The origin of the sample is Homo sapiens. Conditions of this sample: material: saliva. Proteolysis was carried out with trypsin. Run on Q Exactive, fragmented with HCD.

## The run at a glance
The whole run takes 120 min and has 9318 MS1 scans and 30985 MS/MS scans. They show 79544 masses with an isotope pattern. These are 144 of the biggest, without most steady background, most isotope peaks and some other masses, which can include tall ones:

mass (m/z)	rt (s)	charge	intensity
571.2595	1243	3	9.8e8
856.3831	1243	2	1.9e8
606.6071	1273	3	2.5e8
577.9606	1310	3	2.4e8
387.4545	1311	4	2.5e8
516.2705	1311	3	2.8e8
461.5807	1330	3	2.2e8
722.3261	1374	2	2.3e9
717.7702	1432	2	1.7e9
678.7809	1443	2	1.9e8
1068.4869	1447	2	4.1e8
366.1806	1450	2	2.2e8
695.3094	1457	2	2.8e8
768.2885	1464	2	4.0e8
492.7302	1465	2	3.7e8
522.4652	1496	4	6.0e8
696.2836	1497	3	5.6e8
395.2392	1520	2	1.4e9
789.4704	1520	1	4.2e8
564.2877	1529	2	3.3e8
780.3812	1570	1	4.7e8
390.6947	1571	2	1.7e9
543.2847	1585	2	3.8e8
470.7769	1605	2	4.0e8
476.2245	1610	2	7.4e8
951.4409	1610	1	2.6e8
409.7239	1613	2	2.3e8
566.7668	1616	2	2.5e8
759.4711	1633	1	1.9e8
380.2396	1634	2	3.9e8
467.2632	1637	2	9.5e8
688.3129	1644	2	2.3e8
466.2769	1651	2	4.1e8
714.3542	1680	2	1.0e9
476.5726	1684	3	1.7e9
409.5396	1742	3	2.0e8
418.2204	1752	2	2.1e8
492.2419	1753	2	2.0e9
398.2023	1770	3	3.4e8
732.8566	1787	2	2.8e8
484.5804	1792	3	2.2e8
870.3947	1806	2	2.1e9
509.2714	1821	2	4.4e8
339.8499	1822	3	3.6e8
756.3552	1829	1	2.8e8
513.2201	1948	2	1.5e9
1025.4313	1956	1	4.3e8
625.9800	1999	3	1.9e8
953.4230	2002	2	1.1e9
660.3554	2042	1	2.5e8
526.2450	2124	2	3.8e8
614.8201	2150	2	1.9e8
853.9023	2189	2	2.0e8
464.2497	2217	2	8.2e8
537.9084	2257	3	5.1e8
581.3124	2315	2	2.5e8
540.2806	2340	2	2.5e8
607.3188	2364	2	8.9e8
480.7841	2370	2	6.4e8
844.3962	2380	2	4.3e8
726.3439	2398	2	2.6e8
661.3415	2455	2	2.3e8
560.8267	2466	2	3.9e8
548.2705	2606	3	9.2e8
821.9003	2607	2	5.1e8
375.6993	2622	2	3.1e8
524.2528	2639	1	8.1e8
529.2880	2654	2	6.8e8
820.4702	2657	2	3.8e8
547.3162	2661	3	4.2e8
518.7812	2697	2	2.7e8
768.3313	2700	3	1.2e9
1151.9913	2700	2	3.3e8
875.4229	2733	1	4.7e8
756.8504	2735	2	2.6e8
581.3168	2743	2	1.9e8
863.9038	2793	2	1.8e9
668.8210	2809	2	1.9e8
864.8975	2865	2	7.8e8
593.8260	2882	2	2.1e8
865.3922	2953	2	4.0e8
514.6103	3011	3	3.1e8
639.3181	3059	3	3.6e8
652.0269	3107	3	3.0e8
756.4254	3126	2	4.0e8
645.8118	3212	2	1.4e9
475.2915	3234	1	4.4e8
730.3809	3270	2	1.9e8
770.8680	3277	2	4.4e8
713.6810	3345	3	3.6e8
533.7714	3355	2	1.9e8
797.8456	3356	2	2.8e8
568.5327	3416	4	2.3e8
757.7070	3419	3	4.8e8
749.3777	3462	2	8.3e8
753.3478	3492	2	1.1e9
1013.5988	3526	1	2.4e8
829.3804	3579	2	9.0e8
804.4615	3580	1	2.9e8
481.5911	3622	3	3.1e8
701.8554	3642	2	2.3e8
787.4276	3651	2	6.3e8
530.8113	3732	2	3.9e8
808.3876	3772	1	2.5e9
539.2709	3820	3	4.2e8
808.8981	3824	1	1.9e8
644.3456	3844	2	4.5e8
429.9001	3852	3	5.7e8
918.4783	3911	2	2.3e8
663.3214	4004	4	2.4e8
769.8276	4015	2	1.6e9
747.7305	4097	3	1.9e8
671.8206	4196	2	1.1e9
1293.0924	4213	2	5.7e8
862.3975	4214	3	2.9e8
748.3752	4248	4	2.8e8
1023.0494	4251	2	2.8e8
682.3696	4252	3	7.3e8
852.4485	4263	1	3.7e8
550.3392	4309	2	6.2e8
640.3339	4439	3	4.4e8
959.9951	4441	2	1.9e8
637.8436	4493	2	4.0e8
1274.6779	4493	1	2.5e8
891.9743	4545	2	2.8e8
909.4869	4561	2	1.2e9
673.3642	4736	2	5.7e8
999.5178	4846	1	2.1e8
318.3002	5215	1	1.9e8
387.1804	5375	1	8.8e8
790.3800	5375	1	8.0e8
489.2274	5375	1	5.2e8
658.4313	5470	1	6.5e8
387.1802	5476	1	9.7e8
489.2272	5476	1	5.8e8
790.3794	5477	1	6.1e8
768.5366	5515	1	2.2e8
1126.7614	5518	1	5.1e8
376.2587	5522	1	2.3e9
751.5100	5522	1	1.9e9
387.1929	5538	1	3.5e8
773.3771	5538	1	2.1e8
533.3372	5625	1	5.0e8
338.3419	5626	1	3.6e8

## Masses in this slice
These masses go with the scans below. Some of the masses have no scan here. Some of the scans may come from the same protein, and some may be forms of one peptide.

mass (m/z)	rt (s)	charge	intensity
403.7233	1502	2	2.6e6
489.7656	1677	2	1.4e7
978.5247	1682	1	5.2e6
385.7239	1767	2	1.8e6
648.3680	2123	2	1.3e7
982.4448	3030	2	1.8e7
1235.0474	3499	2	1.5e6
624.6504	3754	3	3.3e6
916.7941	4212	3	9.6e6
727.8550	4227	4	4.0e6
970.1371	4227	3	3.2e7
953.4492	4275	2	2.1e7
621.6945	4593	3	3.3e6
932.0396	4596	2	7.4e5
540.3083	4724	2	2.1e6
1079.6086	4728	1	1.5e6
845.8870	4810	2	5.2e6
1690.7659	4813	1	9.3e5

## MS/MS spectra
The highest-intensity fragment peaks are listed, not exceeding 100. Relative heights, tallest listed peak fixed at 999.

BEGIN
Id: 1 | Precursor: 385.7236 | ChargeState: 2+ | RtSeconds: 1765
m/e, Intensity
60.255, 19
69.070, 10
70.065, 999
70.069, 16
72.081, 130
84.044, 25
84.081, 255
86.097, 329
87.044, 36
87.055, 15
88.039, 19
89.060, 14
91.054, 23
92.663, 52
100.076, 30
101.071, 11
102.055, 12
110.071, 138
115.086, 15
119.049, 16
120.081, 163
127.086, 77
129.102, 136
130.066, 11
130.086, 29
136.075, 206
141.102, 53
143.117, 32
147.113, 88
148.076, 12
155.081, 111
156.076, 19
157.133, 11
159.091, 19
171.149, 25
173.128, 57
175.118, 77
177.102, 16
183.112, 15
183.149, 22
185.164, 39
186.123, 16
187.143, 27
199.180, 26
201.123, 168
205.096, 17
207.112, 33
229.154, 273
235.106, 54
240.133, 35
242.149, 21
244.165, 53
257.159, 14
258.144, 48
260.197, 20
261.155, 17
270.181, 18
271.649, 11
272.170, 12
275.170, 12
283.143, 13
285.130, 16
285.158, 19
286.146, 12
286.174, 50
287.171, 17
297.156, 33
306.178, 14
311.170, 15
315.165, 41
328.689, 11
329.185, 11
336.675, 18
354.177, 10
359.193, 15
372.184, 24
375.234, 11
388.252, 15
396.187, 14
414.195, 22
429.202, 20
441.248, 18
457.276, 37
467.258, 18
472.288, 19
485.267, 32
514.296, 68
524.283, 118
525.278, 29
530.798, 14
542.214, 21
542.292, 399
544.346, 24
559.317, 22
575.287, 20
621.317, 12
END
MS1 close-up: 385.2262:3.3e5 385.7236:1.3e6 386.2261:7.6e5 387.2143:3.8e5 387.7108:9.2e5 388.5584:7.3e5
Marked peaks:
70.07,immonium P
84.04,immonium E-H2O
84.08,immonium K-NH3
86.10,immonium L/I
102.06,immonium E
127.09,internal GP-CO
155.08,internal GP
229.15,y2+
240.13,b2-H2O+
258.14,b2+
271.65,b6++
286.17,y3+
287.17,a3+
297.16,b3-H2O+
311.17,b7-H2O++
315.17,b3+
354.18,b4-H2O+
372.18,b4+
457.28,a5+
467.26,b5-H2O+
485.27,b5+
514.30,a6+
524.28,b6-H2O+
542.29,b6+
Candidates:
* KEGGLGPL: strong, 90%

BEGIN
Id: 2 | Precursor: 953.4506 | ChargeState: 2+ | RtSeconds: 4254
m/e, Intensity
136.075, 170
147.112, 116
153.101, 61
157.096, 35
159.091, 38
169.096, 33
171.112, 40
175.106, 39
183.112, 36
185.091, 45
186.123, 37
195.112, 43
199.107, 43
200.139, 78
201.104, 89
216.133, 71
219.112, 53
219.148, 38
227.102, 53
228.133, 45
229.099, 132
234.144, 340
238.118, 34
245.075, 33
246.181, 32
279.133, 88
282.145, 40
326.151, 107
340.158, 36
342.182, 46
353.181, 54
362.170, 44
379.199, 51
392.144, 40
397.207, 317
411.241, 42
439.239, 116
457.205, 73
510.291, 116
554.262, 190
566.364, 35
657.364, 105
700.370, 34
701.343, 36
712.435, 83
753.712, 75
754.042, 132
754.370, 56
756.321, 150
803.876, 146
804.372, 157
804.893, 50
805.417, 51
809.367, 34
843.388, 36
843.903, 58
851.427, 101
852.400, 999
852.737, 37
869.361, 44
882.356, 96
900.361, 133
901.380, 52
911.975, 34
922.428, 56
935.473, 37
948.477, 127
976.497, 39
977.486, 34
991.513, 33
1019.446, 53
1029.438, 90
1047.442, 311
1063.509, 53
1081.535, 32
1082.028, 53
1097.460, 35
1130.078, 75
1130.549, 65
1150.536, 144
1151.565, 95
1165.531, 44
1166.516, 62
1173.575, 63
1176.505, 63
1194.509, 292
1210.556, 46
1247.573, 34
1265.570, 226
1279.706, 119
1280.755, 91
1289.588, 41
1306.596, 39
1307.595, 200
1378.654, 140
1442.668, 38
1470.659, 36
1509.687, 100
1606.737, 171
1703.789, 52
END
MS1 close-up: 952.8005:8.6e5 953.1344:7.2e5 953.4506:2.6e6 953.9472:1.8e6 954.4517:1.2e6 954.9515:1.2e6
Marked peaks:
136.08,immonium Y
147.11,y1+
171.11,internal TP-CO
175.11,a2+
185.09,b2-H2O+
195.11,internal PP
199.11,internal TP
201.10,internal PM-CO
216.13,y2-H2O+
229.10,internal PM
234.14,y2+
282.15,b3-H2O+
326.15,internal PPM
342.18,internal PML
379.20,b4-H2O+
397.21,b4+
439.24,internal PPML
510.29,y4+
554.26,internal PPMLD
657.36,y5+
803.88,y14++
804.37,y14++ iso1
843.39,b8+
852.40,y15++
948.48,y8+
1063.51,y9+
1150.54,y10+
1265.57,y11+
1378.65,y12+
1509.69,b14+
1606.74,y14+
1703.79,y15+
Candidates:
* TTPPMLDSDGSFFLYSK: very strong, 99%

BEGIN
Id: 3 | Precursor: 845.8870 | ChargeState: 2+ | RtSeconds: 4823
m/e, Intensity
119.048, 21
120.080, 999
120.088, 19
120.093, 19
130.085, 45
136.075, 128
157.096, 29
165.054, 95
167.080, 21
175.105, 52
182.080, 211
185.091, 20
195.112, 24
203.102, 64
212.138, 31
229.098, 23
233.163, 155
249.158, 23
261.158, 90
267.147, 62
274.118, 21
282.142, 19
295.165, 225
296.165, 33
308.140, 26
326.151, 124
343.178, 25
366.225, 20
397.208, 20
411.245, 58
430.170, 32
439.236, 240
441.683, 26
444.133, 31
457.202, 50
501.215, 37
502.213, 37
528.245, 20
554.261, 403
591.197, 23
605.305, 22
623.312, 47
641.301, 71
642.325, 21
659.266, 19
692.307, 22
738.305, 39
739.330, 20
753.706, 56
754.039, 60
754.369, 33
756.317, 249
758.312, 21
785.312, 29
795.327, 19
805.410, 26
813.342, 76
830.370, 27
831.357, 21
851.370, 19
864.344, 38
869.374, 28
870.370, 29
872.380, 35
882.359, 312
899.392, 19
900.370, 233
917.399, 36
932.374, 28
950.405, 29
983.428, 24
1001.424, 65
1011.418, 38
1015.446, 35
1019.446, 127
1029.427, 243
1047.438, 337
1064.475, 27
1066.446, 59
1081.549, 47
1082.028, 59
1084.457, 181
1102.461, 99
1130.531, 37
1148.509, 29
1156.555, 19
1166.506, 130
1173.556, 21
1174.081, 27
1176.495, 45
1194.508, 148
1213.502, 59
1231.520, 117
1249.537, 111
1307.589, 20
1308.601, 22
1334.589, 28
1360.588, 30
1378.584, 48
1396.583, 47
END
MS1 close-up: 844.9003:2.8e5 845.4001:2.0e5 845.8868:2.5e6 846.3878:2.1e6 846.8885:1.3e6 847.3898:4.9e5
Marked peaks:
120.08,immonium F
136.08,immonium Y
175.11,a2+
182.08,y1+
185.09,b2-H2O+
203.10,b2+
282.14,b3-H2O+
295.17,y2+
326.15,internal PPM
397.21,b4+
439.24,internal PPML
528.25,b5+
554.26,internal PPMLD
623.31,b6-H2O+
659.27,internal PMLDSD
830.37,y7-H2O+
917.40,y8-H2O+
1015.45,b10+
1084.46,b11-H2O+
1102.46,b11+
1231.52,b12-H2O+
1249.54,b12+
1378.58,b13-H2O+
1396.58,b13+
Candidates:
* TTPPMLDSDGSFFLY: very strong, 99%

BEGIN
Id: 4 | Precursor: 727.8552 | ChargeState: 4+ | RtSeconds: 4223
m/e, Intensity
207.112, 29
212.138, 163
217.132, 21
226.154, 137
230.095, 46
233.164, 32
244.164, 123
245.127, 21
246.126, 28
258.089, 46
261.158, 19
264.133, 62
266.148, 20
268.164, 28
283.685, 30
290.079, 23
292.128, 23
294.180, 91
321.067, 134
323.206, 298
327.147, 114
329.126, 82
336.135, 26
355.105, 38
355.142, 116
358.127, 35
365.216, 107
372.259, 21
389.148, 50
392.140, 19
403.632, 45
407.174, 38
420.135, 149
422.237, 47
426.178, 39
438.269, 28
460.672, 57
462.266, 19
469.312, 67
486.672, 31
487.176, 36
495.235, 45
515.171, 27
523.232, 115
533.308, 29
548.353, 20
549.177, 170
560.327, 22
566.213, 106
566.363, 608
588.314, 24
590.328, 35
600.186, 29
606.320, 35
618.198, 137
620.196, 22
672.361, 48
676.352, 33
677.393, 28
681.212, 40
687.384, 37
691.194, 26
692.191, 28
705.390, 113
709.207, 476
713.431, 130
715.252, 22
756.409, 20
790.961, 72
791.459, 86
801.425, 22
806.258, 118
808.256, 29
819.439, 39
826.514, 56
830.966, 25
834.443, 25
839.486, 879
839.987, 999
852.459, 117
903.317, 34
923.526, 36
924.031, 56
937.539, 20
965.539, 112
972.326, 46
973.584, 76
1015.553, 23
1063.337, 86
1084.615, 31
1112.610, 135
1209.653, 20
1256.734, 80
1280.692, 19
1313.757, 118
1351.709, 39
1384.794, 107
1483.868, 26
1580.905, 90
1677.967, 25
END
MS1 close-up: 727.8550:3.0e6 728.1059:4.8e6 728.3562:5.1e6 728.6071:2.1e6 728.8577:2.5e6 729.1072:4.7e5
Marked peaks:
217.13,internal FP-CO
226.15,y2-H2O+
230.10,internal C[+57.0215]P-CO
233.16,internal FL-CO
244.16,y2+
245.13,internal FP
258.09,internal C[+57.0215]P
261.16,internal FL
266.15,internal PAP
268.16,internal PVA
283.69,y5++
290.08,internal EC[+57.0215]
294.18,internal PPV
321.07,b2+
323.21,internal PPK
329.13,internal C[+57.0215]PA
355.14,internal C[+57.0215]PP
365.22,internal APPV
372.26,y3+
389.15,internal C[+57.0215]VE
392.14,a3+
420.14,b3+
422.24,internal PPVAG
426.18,internal PC[+57.0215]PA
462.27,y13+++
469.31,y4+
515.17,internal C[+57.0215]PPC[+57.0215]
523.23,internal PPC[+57.0215]PA
533.31,internal PAPPVA
549.18,b4+
566.36,y5+
681.21,a5+
691.19,b5-H2O+
709.21,b5+
713.43,y6+
790.96,y15++
791.46,y15++ iso1
806.26,b6+
826.51,y7+
830.97,y16-NH3++
839.49,y16++
839.99,y16++ iso1
903.32,b7+
923.53,y18++
924.03,y18++ iso1
973.58,y8+
1063.34,b8+
1256.73,y11+
1313.76,y12+
1384.79,y13+
1483.87,y14+
1580.91,y15+
1677.97,y16+
Candidates:
* C[+57.0215]C[+57.0215]VEC[+57.0215]PPC[+57.0215]PAPPVAGPSVFLFPPKPK: very strong, 99%

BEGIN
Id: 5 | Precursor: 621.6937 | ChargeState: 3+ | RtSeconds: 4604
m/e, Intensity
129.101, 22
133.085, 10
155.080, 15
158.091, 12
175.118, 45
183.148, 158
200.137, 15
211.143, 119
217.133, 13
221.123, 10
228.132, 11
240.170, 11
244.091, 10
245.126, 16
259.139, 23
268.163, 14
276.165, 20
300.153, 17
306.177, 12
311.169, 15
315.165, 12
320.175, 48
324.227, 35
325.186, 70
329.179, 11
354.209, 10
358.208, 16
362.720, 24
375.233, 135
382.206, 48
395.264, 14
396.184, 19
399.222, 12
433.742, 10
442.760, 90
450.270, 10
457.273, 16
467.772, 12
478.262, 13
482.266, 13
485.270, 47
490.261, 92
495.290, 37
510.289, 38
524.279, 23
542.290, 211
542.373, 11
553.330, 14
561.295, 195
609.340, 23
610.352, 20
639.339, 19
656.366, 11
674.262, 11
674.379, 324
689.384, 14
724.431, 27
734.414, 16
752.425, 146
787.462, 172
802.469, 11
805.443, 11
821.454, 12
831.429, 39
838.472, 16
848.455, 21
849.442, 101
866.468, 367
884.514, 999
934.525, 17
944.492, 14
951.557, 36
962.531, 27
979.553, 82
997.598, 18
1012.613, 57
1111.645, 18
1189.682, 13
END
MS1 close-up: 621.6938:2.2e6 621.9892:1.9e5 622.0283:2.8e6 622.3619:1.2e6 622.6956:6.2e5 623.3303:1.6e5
Compared with scan 1, the neutral mass is about 1092.63 Da heavier. The peaks in common include scan 1's b3+, b5+ and b6+.
Marked peaks:
155.08,internal GP
158.09,y1-NH3+
175.12,y1+
183.15,internal PL-CO
200.14,internal LN-CO
211.14,internal PL
228.13,internal LN
244.09,internal EGG
259.14,y2-NH3+
268.16,internal LGP
276.17,y2+
300.15,internal LAD
311.17,b7-H2O++
315.17,b3+
320.18,b7++
324.23,internal IPL
325.19,internal PLN
329.18,y6-NH3++
358.21,y3-NH3+
375.23,y3+
382.21,internal GPLN
395.26,internal PLLA
399.22,internal LADV
433.74,b9++
442.76,y8++
457.27,a5+
485.27,b5+
490.26,y4+
510.29,internal PLLAD
524.28,b6-H2O+
542.29,b6+
561.30,y5+
639.34,b7+
656.37,y6-H2O+
674.38,y6+
724.43,a8+
734.41,b8-H2O+
752.43,b8+
787.46,y7+
838.47,a9+
848.46,b9-H2O+
849.44,b9-NH3+
866.47,b9+
884.51,y8+
951.56,a10+
962.53,b10-NH3+
979.55,b10+
997.60,y9+
1111.65,y10+
1189.68,b12+
Candidates:
* KEGGLGPLNIPLLADVTR: very strong, 99%

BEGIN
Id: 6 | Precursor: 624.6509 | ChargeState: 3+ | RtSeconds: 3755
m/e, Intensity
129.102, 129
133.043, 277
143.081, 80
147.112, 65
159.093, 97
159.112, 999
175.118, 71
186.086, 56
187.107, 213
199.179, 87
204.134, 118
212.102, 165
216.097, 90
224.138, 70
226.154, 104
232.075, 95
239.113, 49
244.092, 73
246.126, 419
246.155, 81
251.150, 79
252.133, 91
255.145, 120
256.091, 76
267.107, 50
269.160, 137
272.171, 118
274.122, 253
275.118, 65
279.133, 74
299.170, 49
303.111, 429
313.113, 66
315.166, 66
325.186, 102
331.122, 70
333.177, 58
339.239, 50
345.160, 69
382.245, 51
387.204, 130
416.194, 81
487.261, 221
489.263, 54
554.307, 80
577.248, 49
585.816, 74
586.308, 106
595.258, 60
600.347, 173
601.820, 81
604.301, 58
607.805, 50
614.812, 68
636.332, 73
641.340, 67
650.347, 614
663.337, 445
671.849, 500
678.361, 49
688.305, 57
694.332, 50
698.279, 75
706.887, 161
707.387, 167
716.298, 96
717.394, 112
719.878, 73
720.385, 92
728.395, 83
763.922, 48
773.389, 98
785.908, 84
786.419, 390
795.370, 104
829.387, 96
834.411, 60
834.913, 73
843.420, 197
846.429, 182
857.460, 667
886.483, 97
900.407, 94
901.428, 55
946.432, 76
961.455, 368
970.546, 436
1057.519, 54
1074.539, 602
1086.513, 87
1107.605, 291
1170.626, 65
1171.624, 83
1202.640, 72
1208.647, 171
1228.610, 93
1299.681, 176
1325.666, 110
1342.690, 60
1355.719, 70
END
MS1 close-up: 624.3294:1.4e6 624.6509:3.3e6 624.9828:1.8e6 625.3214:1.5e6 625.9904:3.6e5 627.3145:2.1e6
Marked peaks:
159.09,immonium W
159.11,a2+
175.12,y1+
187.11,b2+
255.15,y2-NH3+
272.17,y2+
313.11,internal DSQ-H2O
331.12,internal DSQ
487.26,y4+
554.31,y9++
600.35,y5+
678.36,y11++
785.91,y13++
786.42,y6+
834.41,y14-H2O++
834.91,y14-NH3++
843.42,y14++
857.46,y7+
970.55,y8+
1086.51,b10+
1107.61,y9+
1208.65,y10+
1355.72,y11+
Candidates:
* SVDSQFTHLAWINTPR: very strong, 99%

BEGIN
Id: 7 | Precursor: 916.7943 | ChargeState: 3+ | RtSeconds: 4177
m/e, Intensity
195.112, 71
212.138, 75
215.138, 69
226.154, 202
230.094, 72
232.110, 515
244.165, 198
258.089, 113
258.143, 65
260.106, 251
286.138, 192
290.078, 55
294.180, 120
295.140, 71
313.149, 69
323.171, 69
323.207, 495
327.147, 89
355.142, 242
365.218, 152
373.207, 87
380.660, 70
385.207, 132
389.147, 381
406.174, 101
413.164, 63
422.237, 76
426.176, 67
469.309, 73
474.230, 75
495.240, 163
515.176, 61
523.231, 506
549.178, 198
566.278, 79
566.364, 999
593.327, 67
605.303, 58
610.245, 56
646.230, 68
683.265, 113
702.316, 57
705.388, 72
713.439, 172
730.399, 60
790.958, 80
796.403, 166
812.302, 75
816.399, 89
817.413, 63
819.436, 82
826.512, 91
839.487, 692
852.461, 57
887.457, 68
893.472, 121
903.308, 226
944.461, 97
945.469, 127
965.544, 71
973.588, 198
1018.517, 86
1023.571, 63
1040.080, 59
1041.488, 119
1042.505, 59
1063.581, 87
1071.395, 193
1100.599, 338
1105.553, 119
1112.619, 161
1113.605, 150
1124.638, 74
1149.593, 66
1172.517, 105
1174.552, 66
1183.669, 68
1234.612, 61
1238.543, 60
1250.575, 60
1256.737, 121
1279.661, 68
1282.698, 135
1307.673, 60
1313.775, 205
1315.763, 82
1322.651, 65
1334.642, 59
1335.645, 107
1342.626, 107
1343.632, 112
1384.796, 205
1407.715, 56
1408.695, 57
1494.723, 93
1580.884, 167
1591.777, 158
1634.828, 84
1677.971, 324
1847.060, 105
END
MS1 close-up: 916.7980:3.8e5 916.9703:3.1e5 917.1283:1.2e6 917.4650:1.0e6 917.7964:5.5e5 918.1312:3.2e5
Relative to scan 4, this peptide measures about 160.03 Da lighter. The peaks in common include scan 4's y6+, y7+, y8+, y11+, y13+, y15++, y16+ and y16++. Moved by the same mass: scan 4's b3+ to 260.11 (b2+ here), b4+ to 389.15 (b3+ here), b5+ to 549.18 (b4+ here), b6+ to 646.23 (b5+ here), b8+ to 903.31 (b7+ here).
Marked peaks:
195.11,internal PP
226.15,y2-H2O+
230.09,internal C[+57.0215]P-CO
232.11,a2+
244.17,y2+
258.09,internal C[+57.0215]P
260.11,b2+
290.08,internal EC[+57.0215]
294.18,internal PPV
313.15,internal AGPS
323.21,internal PPK
355.14,internal C[+57.0215]PP
365.22,internal APPV
389.15,b3+
422.24,internal PPVAG
426.18,internal PC[+57.0215]PA
469.31,y4+
515.18,internal C[+57.0215]PPC[+57.0215]
523.23,internal PPC[+57.0215]PA
549.18,b4+
566.36,y5+
646.23,b5+
713.44,y6+
790.96,y15++
826.51,y7+
839.49,y16++
903.31,b7+
973.59,y8+
1071.40,b9+
1100.60,y21++
1256.74,y11+
1384.80,y13+
1677.97,y16+
Candidates:
* C[+57.0215]VEC[+57.0215]PPC[+57.0215]PAPPVAGPSVFLFPPKPK: very strong, 99%

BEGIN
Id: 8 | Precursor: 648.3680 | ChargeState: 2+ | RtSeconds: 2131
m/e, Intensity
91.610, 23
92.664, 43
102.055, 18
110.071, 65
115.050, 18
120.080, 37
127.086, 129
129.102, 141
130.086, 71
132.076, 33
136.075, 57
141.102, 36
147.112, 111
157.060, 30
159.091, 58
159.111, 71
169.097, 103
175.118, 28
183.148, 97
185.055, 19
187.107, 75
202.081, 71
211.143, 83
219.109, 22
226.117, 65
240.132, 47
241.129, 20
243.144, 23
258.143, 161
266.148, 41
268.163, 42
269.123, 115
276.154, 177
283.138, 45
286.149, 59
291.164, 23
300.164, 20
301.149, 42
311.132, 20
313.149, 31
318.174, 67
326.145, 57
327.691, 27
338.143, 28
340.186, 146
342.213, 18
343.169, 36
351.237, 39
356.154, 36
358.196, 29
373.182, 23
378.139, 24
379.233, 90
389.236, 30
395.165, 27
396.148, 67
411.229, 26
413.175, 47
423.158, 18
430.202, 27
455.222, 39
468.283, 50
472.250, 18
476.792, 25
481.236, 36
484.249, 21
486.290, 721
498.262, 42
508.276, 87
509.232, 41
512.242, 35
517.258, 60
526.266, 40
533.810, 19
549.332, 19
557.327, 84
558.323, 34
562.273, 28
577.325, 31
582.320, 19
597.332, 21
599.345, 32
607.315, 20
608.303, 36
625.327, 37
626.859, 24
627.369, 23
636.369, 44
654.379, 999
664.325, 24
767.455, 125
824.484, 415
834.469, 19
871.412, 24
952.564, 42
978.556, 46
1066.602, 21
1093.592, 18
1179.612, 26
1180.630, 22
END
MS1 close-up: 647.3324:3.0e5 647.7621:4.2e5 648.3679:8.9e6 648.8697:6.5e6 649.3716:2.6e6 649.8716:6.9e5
Marked peaks:
102.06,immonium E
129.10,y1-H2O+
130.09,y1-NH3+
147.11,y1+
159.11,a2+
169.10,b2-H2O+
183.15,internal LP-CO
187.11,b2+
202.08,internal SN
211.14,internal LP
258.14,y2-H2O+
266.15,internal PAP
268.16,internal GLP
276.15,y2+
283.14,b3-H2O+
286.15,internal NK[+43.0058]
301.15,b3+
327.69,y6++
340.19,internal PIE
342.21,internal K[+43.0058]GL
343.17,internal NK[+43.0058]G
373.18,internal SNK[+43.0058]
379.23,internal LPAP
389.24,y3+
430.20,internal SNK[+43.0058]G
455.22,b4-NH3+
468.28,y4-H2O+
472.25,b4+
486.29,y4+
508.28,internal PAPIE
512.24,b5-NH3+
557.33,y5+
625.33,b6-NH3+
636.37,y6-H2O+
654.38,y6+
767.46,y7+
824.48,y8+
978.56,y9-NH3+
Candidates:
* VSNK[+43.0058]GLPAPIEK: moderate, 80%
* [+43.0058]-VSNKGLPAPIEK: very weak, 5%
The fragments leave the site open.

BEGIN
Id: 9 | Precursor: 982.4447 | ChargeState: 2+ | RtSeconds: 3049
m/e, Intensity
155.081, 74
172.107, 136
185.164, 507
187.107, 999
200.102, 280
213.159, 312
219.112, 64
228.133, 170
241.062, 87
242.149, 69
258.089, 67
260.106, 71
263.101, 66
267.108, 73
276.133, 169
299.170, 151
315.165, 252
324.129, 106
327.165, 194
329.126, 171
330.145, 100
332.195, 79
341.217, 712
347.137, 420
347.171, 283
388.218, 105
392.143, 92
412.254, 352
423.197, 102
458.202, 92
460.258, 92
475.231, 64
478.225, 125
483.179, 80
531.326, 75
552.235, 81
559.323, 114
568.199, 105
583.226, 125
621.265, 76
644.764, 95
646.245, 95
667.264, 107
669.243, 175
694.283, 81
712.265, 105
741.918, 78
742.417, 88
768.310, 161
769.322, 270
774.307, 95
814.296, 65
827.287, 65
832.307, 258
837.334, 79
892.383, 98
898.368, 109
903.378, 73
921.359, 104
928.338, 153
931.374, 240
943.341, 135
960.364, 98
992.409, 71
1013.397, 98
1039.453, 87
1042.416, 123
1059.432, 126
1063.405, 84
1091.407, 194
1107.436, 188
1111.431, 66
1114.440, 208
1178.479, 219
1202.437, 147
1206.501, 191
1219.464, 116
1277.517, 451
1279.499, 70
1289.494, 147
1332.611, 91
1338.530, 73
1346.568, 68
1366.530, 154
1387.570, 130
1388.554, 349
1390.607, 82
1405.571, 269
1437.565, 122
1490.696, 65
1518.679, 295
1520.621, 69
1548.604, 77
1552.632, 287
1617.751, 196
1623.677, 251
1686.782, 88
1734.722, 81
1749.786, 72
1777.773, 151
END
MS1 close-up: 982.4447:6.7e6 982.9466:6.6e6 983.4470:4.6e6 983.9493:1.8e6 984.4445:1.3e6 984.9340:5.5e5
Marked peaks:
172.11,internal QA-CO
185.16,a2+
187.11,y2+
200.10,internal QA
213.16,b2+
219.11,internal AF
228.13,internal VQ
258.09,internal C[+57.0215]P
260.11,internal VC[+57.0215]
267.11,internal EH
276.13,internal FQ
299.17,internal VQA
324.13,internal EHG
329.13,y3-H2O+
341.22,b3+
347.14,y3+
347.17,internal QAF
412.25,b4+
423.20,internal HGEV
475.23,internal QAFQ
483.18,internal TDEH
531.33,a5+
559.32,b5+
694.28,y12-H2O++
768.31,y13-NH3++
769.32,y7+
898.37,y8+
1013.40,y9+
1114.44,y10+
1277.52,y11+
1332.61,b11+
1405.57,y12+
1518.68,b13+
1552.63,y13+
1617.75,b14+
1623.68,y14+
1749.79,a15+
1777.77,b15+
Candidates:
* LVQAFQYTDEHGEVC[+57.0215]PA: very strong, 99%

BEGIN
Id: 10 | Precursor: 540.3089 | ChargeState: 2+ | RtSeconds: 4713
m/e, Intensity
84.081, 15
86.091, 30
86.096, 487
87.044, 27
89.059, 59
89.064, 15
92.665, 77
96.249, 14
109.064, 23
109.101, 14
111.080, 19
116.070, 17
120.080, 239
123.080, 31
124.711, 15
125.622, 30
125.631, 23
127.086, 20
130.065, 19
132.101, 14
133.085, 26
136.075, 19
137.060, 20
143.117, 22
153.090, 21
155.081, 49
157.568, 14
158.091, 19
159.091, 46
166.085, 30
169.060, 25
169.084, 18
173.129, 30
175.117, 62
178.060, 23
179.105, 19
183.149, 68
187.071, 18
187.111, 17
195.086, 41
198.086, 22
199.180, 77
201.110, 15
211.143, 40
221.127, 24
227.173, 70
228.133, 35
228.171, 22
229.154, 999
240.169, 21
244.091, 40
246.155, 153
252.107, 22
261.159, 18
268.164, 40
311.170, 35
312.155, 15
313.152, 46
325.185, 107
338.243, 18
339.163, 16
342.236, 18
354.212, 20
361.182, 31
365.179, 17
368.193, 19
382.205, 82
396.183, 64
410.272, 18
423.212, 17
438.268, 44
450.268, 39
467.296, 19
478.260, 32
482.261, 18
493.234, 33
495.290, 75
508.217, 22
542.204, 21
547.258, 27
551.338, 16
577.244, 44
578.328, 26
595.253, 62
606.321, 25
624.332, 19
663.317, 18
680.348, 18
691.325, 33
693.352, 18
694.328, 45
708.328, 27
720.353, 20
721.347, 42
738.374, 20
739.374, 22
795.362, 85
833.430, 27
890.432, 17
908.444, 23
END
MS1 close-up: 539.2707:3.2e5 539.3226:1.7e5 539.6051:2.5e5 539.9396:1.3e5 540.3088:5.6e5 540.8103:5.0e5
Marked peaks:
86.10,immonium L/I
132.10,y1+
169.06,b2-H2O+
187.07,b2+
211.14,y2-H2O+
228.13,internal GGL
229.15,y2+
244.09,b3+
268.16,internal LGP
325.19,internal PLN
339.16,b4-H2O+
342.24,y3+
382.21,internal GPLN
396.18,b5-H2O+
438.27,y4-H2O+
493.23,b6-H2O+
606.32,b7-H2O+
624.33,b7+
721.35,b8-NH3+
738.37,b8+
Candidates:
* EGGLGPLNIPL: very strong, 99%

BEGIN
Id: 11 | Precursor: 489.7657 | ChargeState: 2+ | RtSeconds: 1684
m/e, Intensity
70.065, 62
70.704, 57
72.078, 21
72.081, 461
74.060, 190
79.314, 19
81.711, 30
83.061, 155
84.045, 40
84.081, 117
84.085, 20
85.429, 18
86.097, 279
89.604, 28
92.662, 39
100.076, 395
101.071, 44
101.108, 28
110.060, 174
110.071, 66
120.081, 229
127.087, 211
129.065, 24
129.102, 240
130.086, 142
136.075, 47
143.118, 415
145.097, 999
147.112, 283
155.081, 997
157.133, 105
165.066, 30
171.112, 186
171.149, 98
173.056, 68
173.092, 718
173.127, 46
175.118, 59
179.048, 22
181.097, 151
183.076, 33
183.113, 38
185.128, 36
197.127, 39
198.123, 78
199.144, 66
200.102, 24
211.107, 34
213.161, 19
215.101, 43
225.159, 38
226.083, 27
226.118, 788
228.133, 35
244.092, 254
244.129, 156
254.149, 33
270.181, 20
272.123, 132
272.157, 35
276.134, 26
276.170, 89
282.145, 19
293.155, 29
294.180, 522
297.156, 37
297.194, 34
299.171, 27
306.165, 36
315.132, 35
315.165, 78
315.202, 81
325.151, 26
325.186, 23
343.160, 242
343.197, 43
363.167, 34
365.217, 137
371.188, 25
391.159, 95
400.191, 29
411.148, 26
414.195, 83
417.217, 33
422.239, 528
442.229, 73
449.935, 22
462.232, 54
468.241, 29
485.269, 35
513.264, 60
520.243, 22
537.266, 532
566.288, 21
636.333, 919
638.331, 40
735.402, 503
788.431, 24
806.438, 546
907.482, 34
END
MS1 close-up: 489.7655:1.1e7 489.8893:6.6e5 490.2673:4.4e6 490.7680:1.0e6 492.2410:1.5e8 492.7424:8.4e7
Marked peaks:
72.08,immonium V
74.06,immonium T
84.08,immonium K-NH3
101.07,internal GA-CO
101.11,immonium K
120.08,immonium F
129.07,internal GA
129.10,y1-H2O+
130.09,y1-NH3+
143.12,internal AV-CO
145.10,a2+
147.11,y1+
155.08,b2-H2O+
171.11,internal AV
171.15,internal VV-CO
173.06,internal DG
173.09,b2+
199.14,internal VV
215.10,internal VD
226.12,b3-H2O+
244.09,internal DGA
244.13,b3+
254.15,internal TAV-H2O
270.18,internal AVV
272.12,internal VDG
272.16,internal TAV
276.13,internal GAF
276.17,y2-H2O+
294.18,y2+
315.20,a4+
325.19,b4-H2O+
343.16,internal VDGA
343.20,b4+
365.22,y3+
391.16,internal DGAF
422.24,y4+
520.24,y5-NH3+
537.27,y5+
636.33,y6+
735.40,y7+
788.43,y8-H2O+
806.44,y8+
907.48,y9+
Candidates:
* ATAVVDGAFK: very strong, 99%

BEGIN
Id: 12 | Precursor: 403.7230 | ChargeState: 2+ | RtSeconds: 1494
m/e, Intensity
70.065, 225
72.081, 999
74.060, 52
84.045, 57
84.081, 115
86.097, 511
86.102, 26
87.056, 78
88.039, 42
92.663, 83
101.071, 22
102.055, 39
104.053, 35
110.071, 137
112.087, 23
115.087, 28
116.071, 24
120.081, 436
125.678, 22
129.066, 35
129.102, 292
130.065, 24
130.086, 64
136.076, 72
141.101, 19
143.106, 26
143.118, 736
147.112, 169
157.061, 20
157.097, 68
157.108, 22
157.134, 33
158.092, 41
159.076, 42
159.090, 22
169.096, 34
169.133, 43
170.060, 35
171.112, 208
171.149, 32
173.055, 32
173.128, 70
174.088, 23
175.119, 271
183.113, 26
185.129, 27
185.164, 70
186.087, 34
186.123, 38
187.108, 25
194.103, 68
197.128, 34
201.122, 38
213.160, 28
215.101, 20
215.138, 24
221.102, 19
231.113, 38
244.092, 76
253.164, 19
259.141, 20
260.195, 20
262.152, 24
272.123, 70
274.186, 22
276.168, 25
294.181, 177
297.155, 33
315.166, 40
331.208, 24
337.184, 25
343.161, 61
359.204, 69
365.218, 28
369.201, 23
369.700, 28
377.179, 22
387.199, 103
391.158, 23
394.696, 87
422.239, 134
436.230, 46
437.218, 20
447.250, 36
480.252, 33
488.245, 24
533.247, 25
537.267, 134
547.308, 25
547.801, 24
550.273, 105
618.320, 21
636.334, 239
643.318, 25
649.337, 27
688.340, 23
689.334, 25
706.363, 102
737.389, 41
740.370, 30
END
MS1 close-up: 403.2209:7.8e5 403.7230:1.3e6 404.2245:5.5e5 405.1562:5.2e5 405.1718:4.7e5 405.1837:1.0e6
Against scan 11, the neutral mass is about 172.09 Da lighter. The peaks in common include scan 11's y1+, y2+, y3+, y4+, y5+ and y6+. Moved by the same mass: scan 11's b4+ to 171.11 (b2+ here).
Marked peaks:
72.08,immonium V
84.08,immonium K-NH3
88.04,immonium D
101.07,internal GA-CO
120.08,immonium F
129.07,internal GA
129.10,y1-H2O+
130.09,y1-NH3+
143.12,a2+
147.11,y1+
171.11,b2+
173.06,internal DG
187.11,internal VD-CO
215.10,internal VD
244.09,internal DGA
272.12,internal VDG
276.17,y2-H2O+
294.18,y2+
343.16,internal VDGA
365.22,y3+
391.16,internal DGAF
422.24,y4+
537.27,y5+
618.32,y6-H2O+
636.33,y6+
Candidates:
* AVVDGAFK: very strong, 99%

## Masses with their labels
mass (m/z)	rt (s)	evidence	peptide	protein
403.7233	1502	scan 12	AVVDGAFK	PRDX2
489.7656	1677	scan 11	ATAVVDGAFK	PRDX2
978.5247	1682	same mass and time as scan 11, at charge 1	ATAVVDGAFK	PRDX2
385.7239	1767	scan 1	KEGGLGPL	PRDX2
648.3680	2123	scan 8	VSNK[+43.0058]GLPAPIEK (site uncertain)	IGHG2
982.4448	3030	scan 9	LVQAFQYTDEHGEVC[+57.0215]PA	PRDX2
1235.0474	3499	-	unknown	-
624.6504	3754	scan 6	SVDSQFTHLAWINTPR	PRDX2 (or a close relative)
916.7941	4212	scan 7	C[+57.0215]VEC[+57.0215]PPC[+57.0215]PAPPVAGPSVFLFPPKPK	IGHG2
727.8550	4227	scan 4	C[+57.0215]C[+57.0215]VEC[+57.0215]PPC[+57.0215]PAPPVAGPSVFLFPPKPK	IGHG2
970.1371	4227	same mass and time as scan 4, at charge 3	C[+57.0215]C[+57.0215]VEC[+57.0215]PPC[+57.0215]PAPPVAGPSVFLFPPKPK	IGHG2
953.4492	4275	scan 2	TTPPMLDSDGSFFLYSK	IGHG2 (or a close relative)
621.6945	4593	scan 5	KEGGLGPLNIPLLADVTR	PRDX2
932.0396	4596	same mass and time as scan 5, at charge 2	KEGGLGPLNIPLLADVTR	PRDX2
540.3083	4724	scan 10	EGGLGPLNIPL	PRDX2
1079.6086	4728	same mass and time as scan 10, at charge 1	EGGLGPLNIPL	PRDX2
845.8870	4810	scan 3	TTPPMLDSDGSFFLY	IGHG2 (or a close relative)
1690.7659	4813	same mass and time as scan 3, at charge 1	TTPPMLDSDGSFFLY	IGHG2 (or a close relative)

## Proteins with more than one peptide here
- Scans 1, 5, 6, 9, 10, 11 and 12: 7 peptides of Peroxiredoxin-2 (PRDX2, P32119). These scans cover residues 17-26, 76-109 and 158-174 of its 198 residues. 1 of the peptides could also come from a close relative.
- Scans 2, 3, 4, 7 and 8: 5 peptides of Immunoglobulin heavy constant gamma 2 (IGHG2, P01859). These scans cover residues 102-127, 202-213 and 272-288 of its 395 residues. 2 of the peptides could also come from a close relative.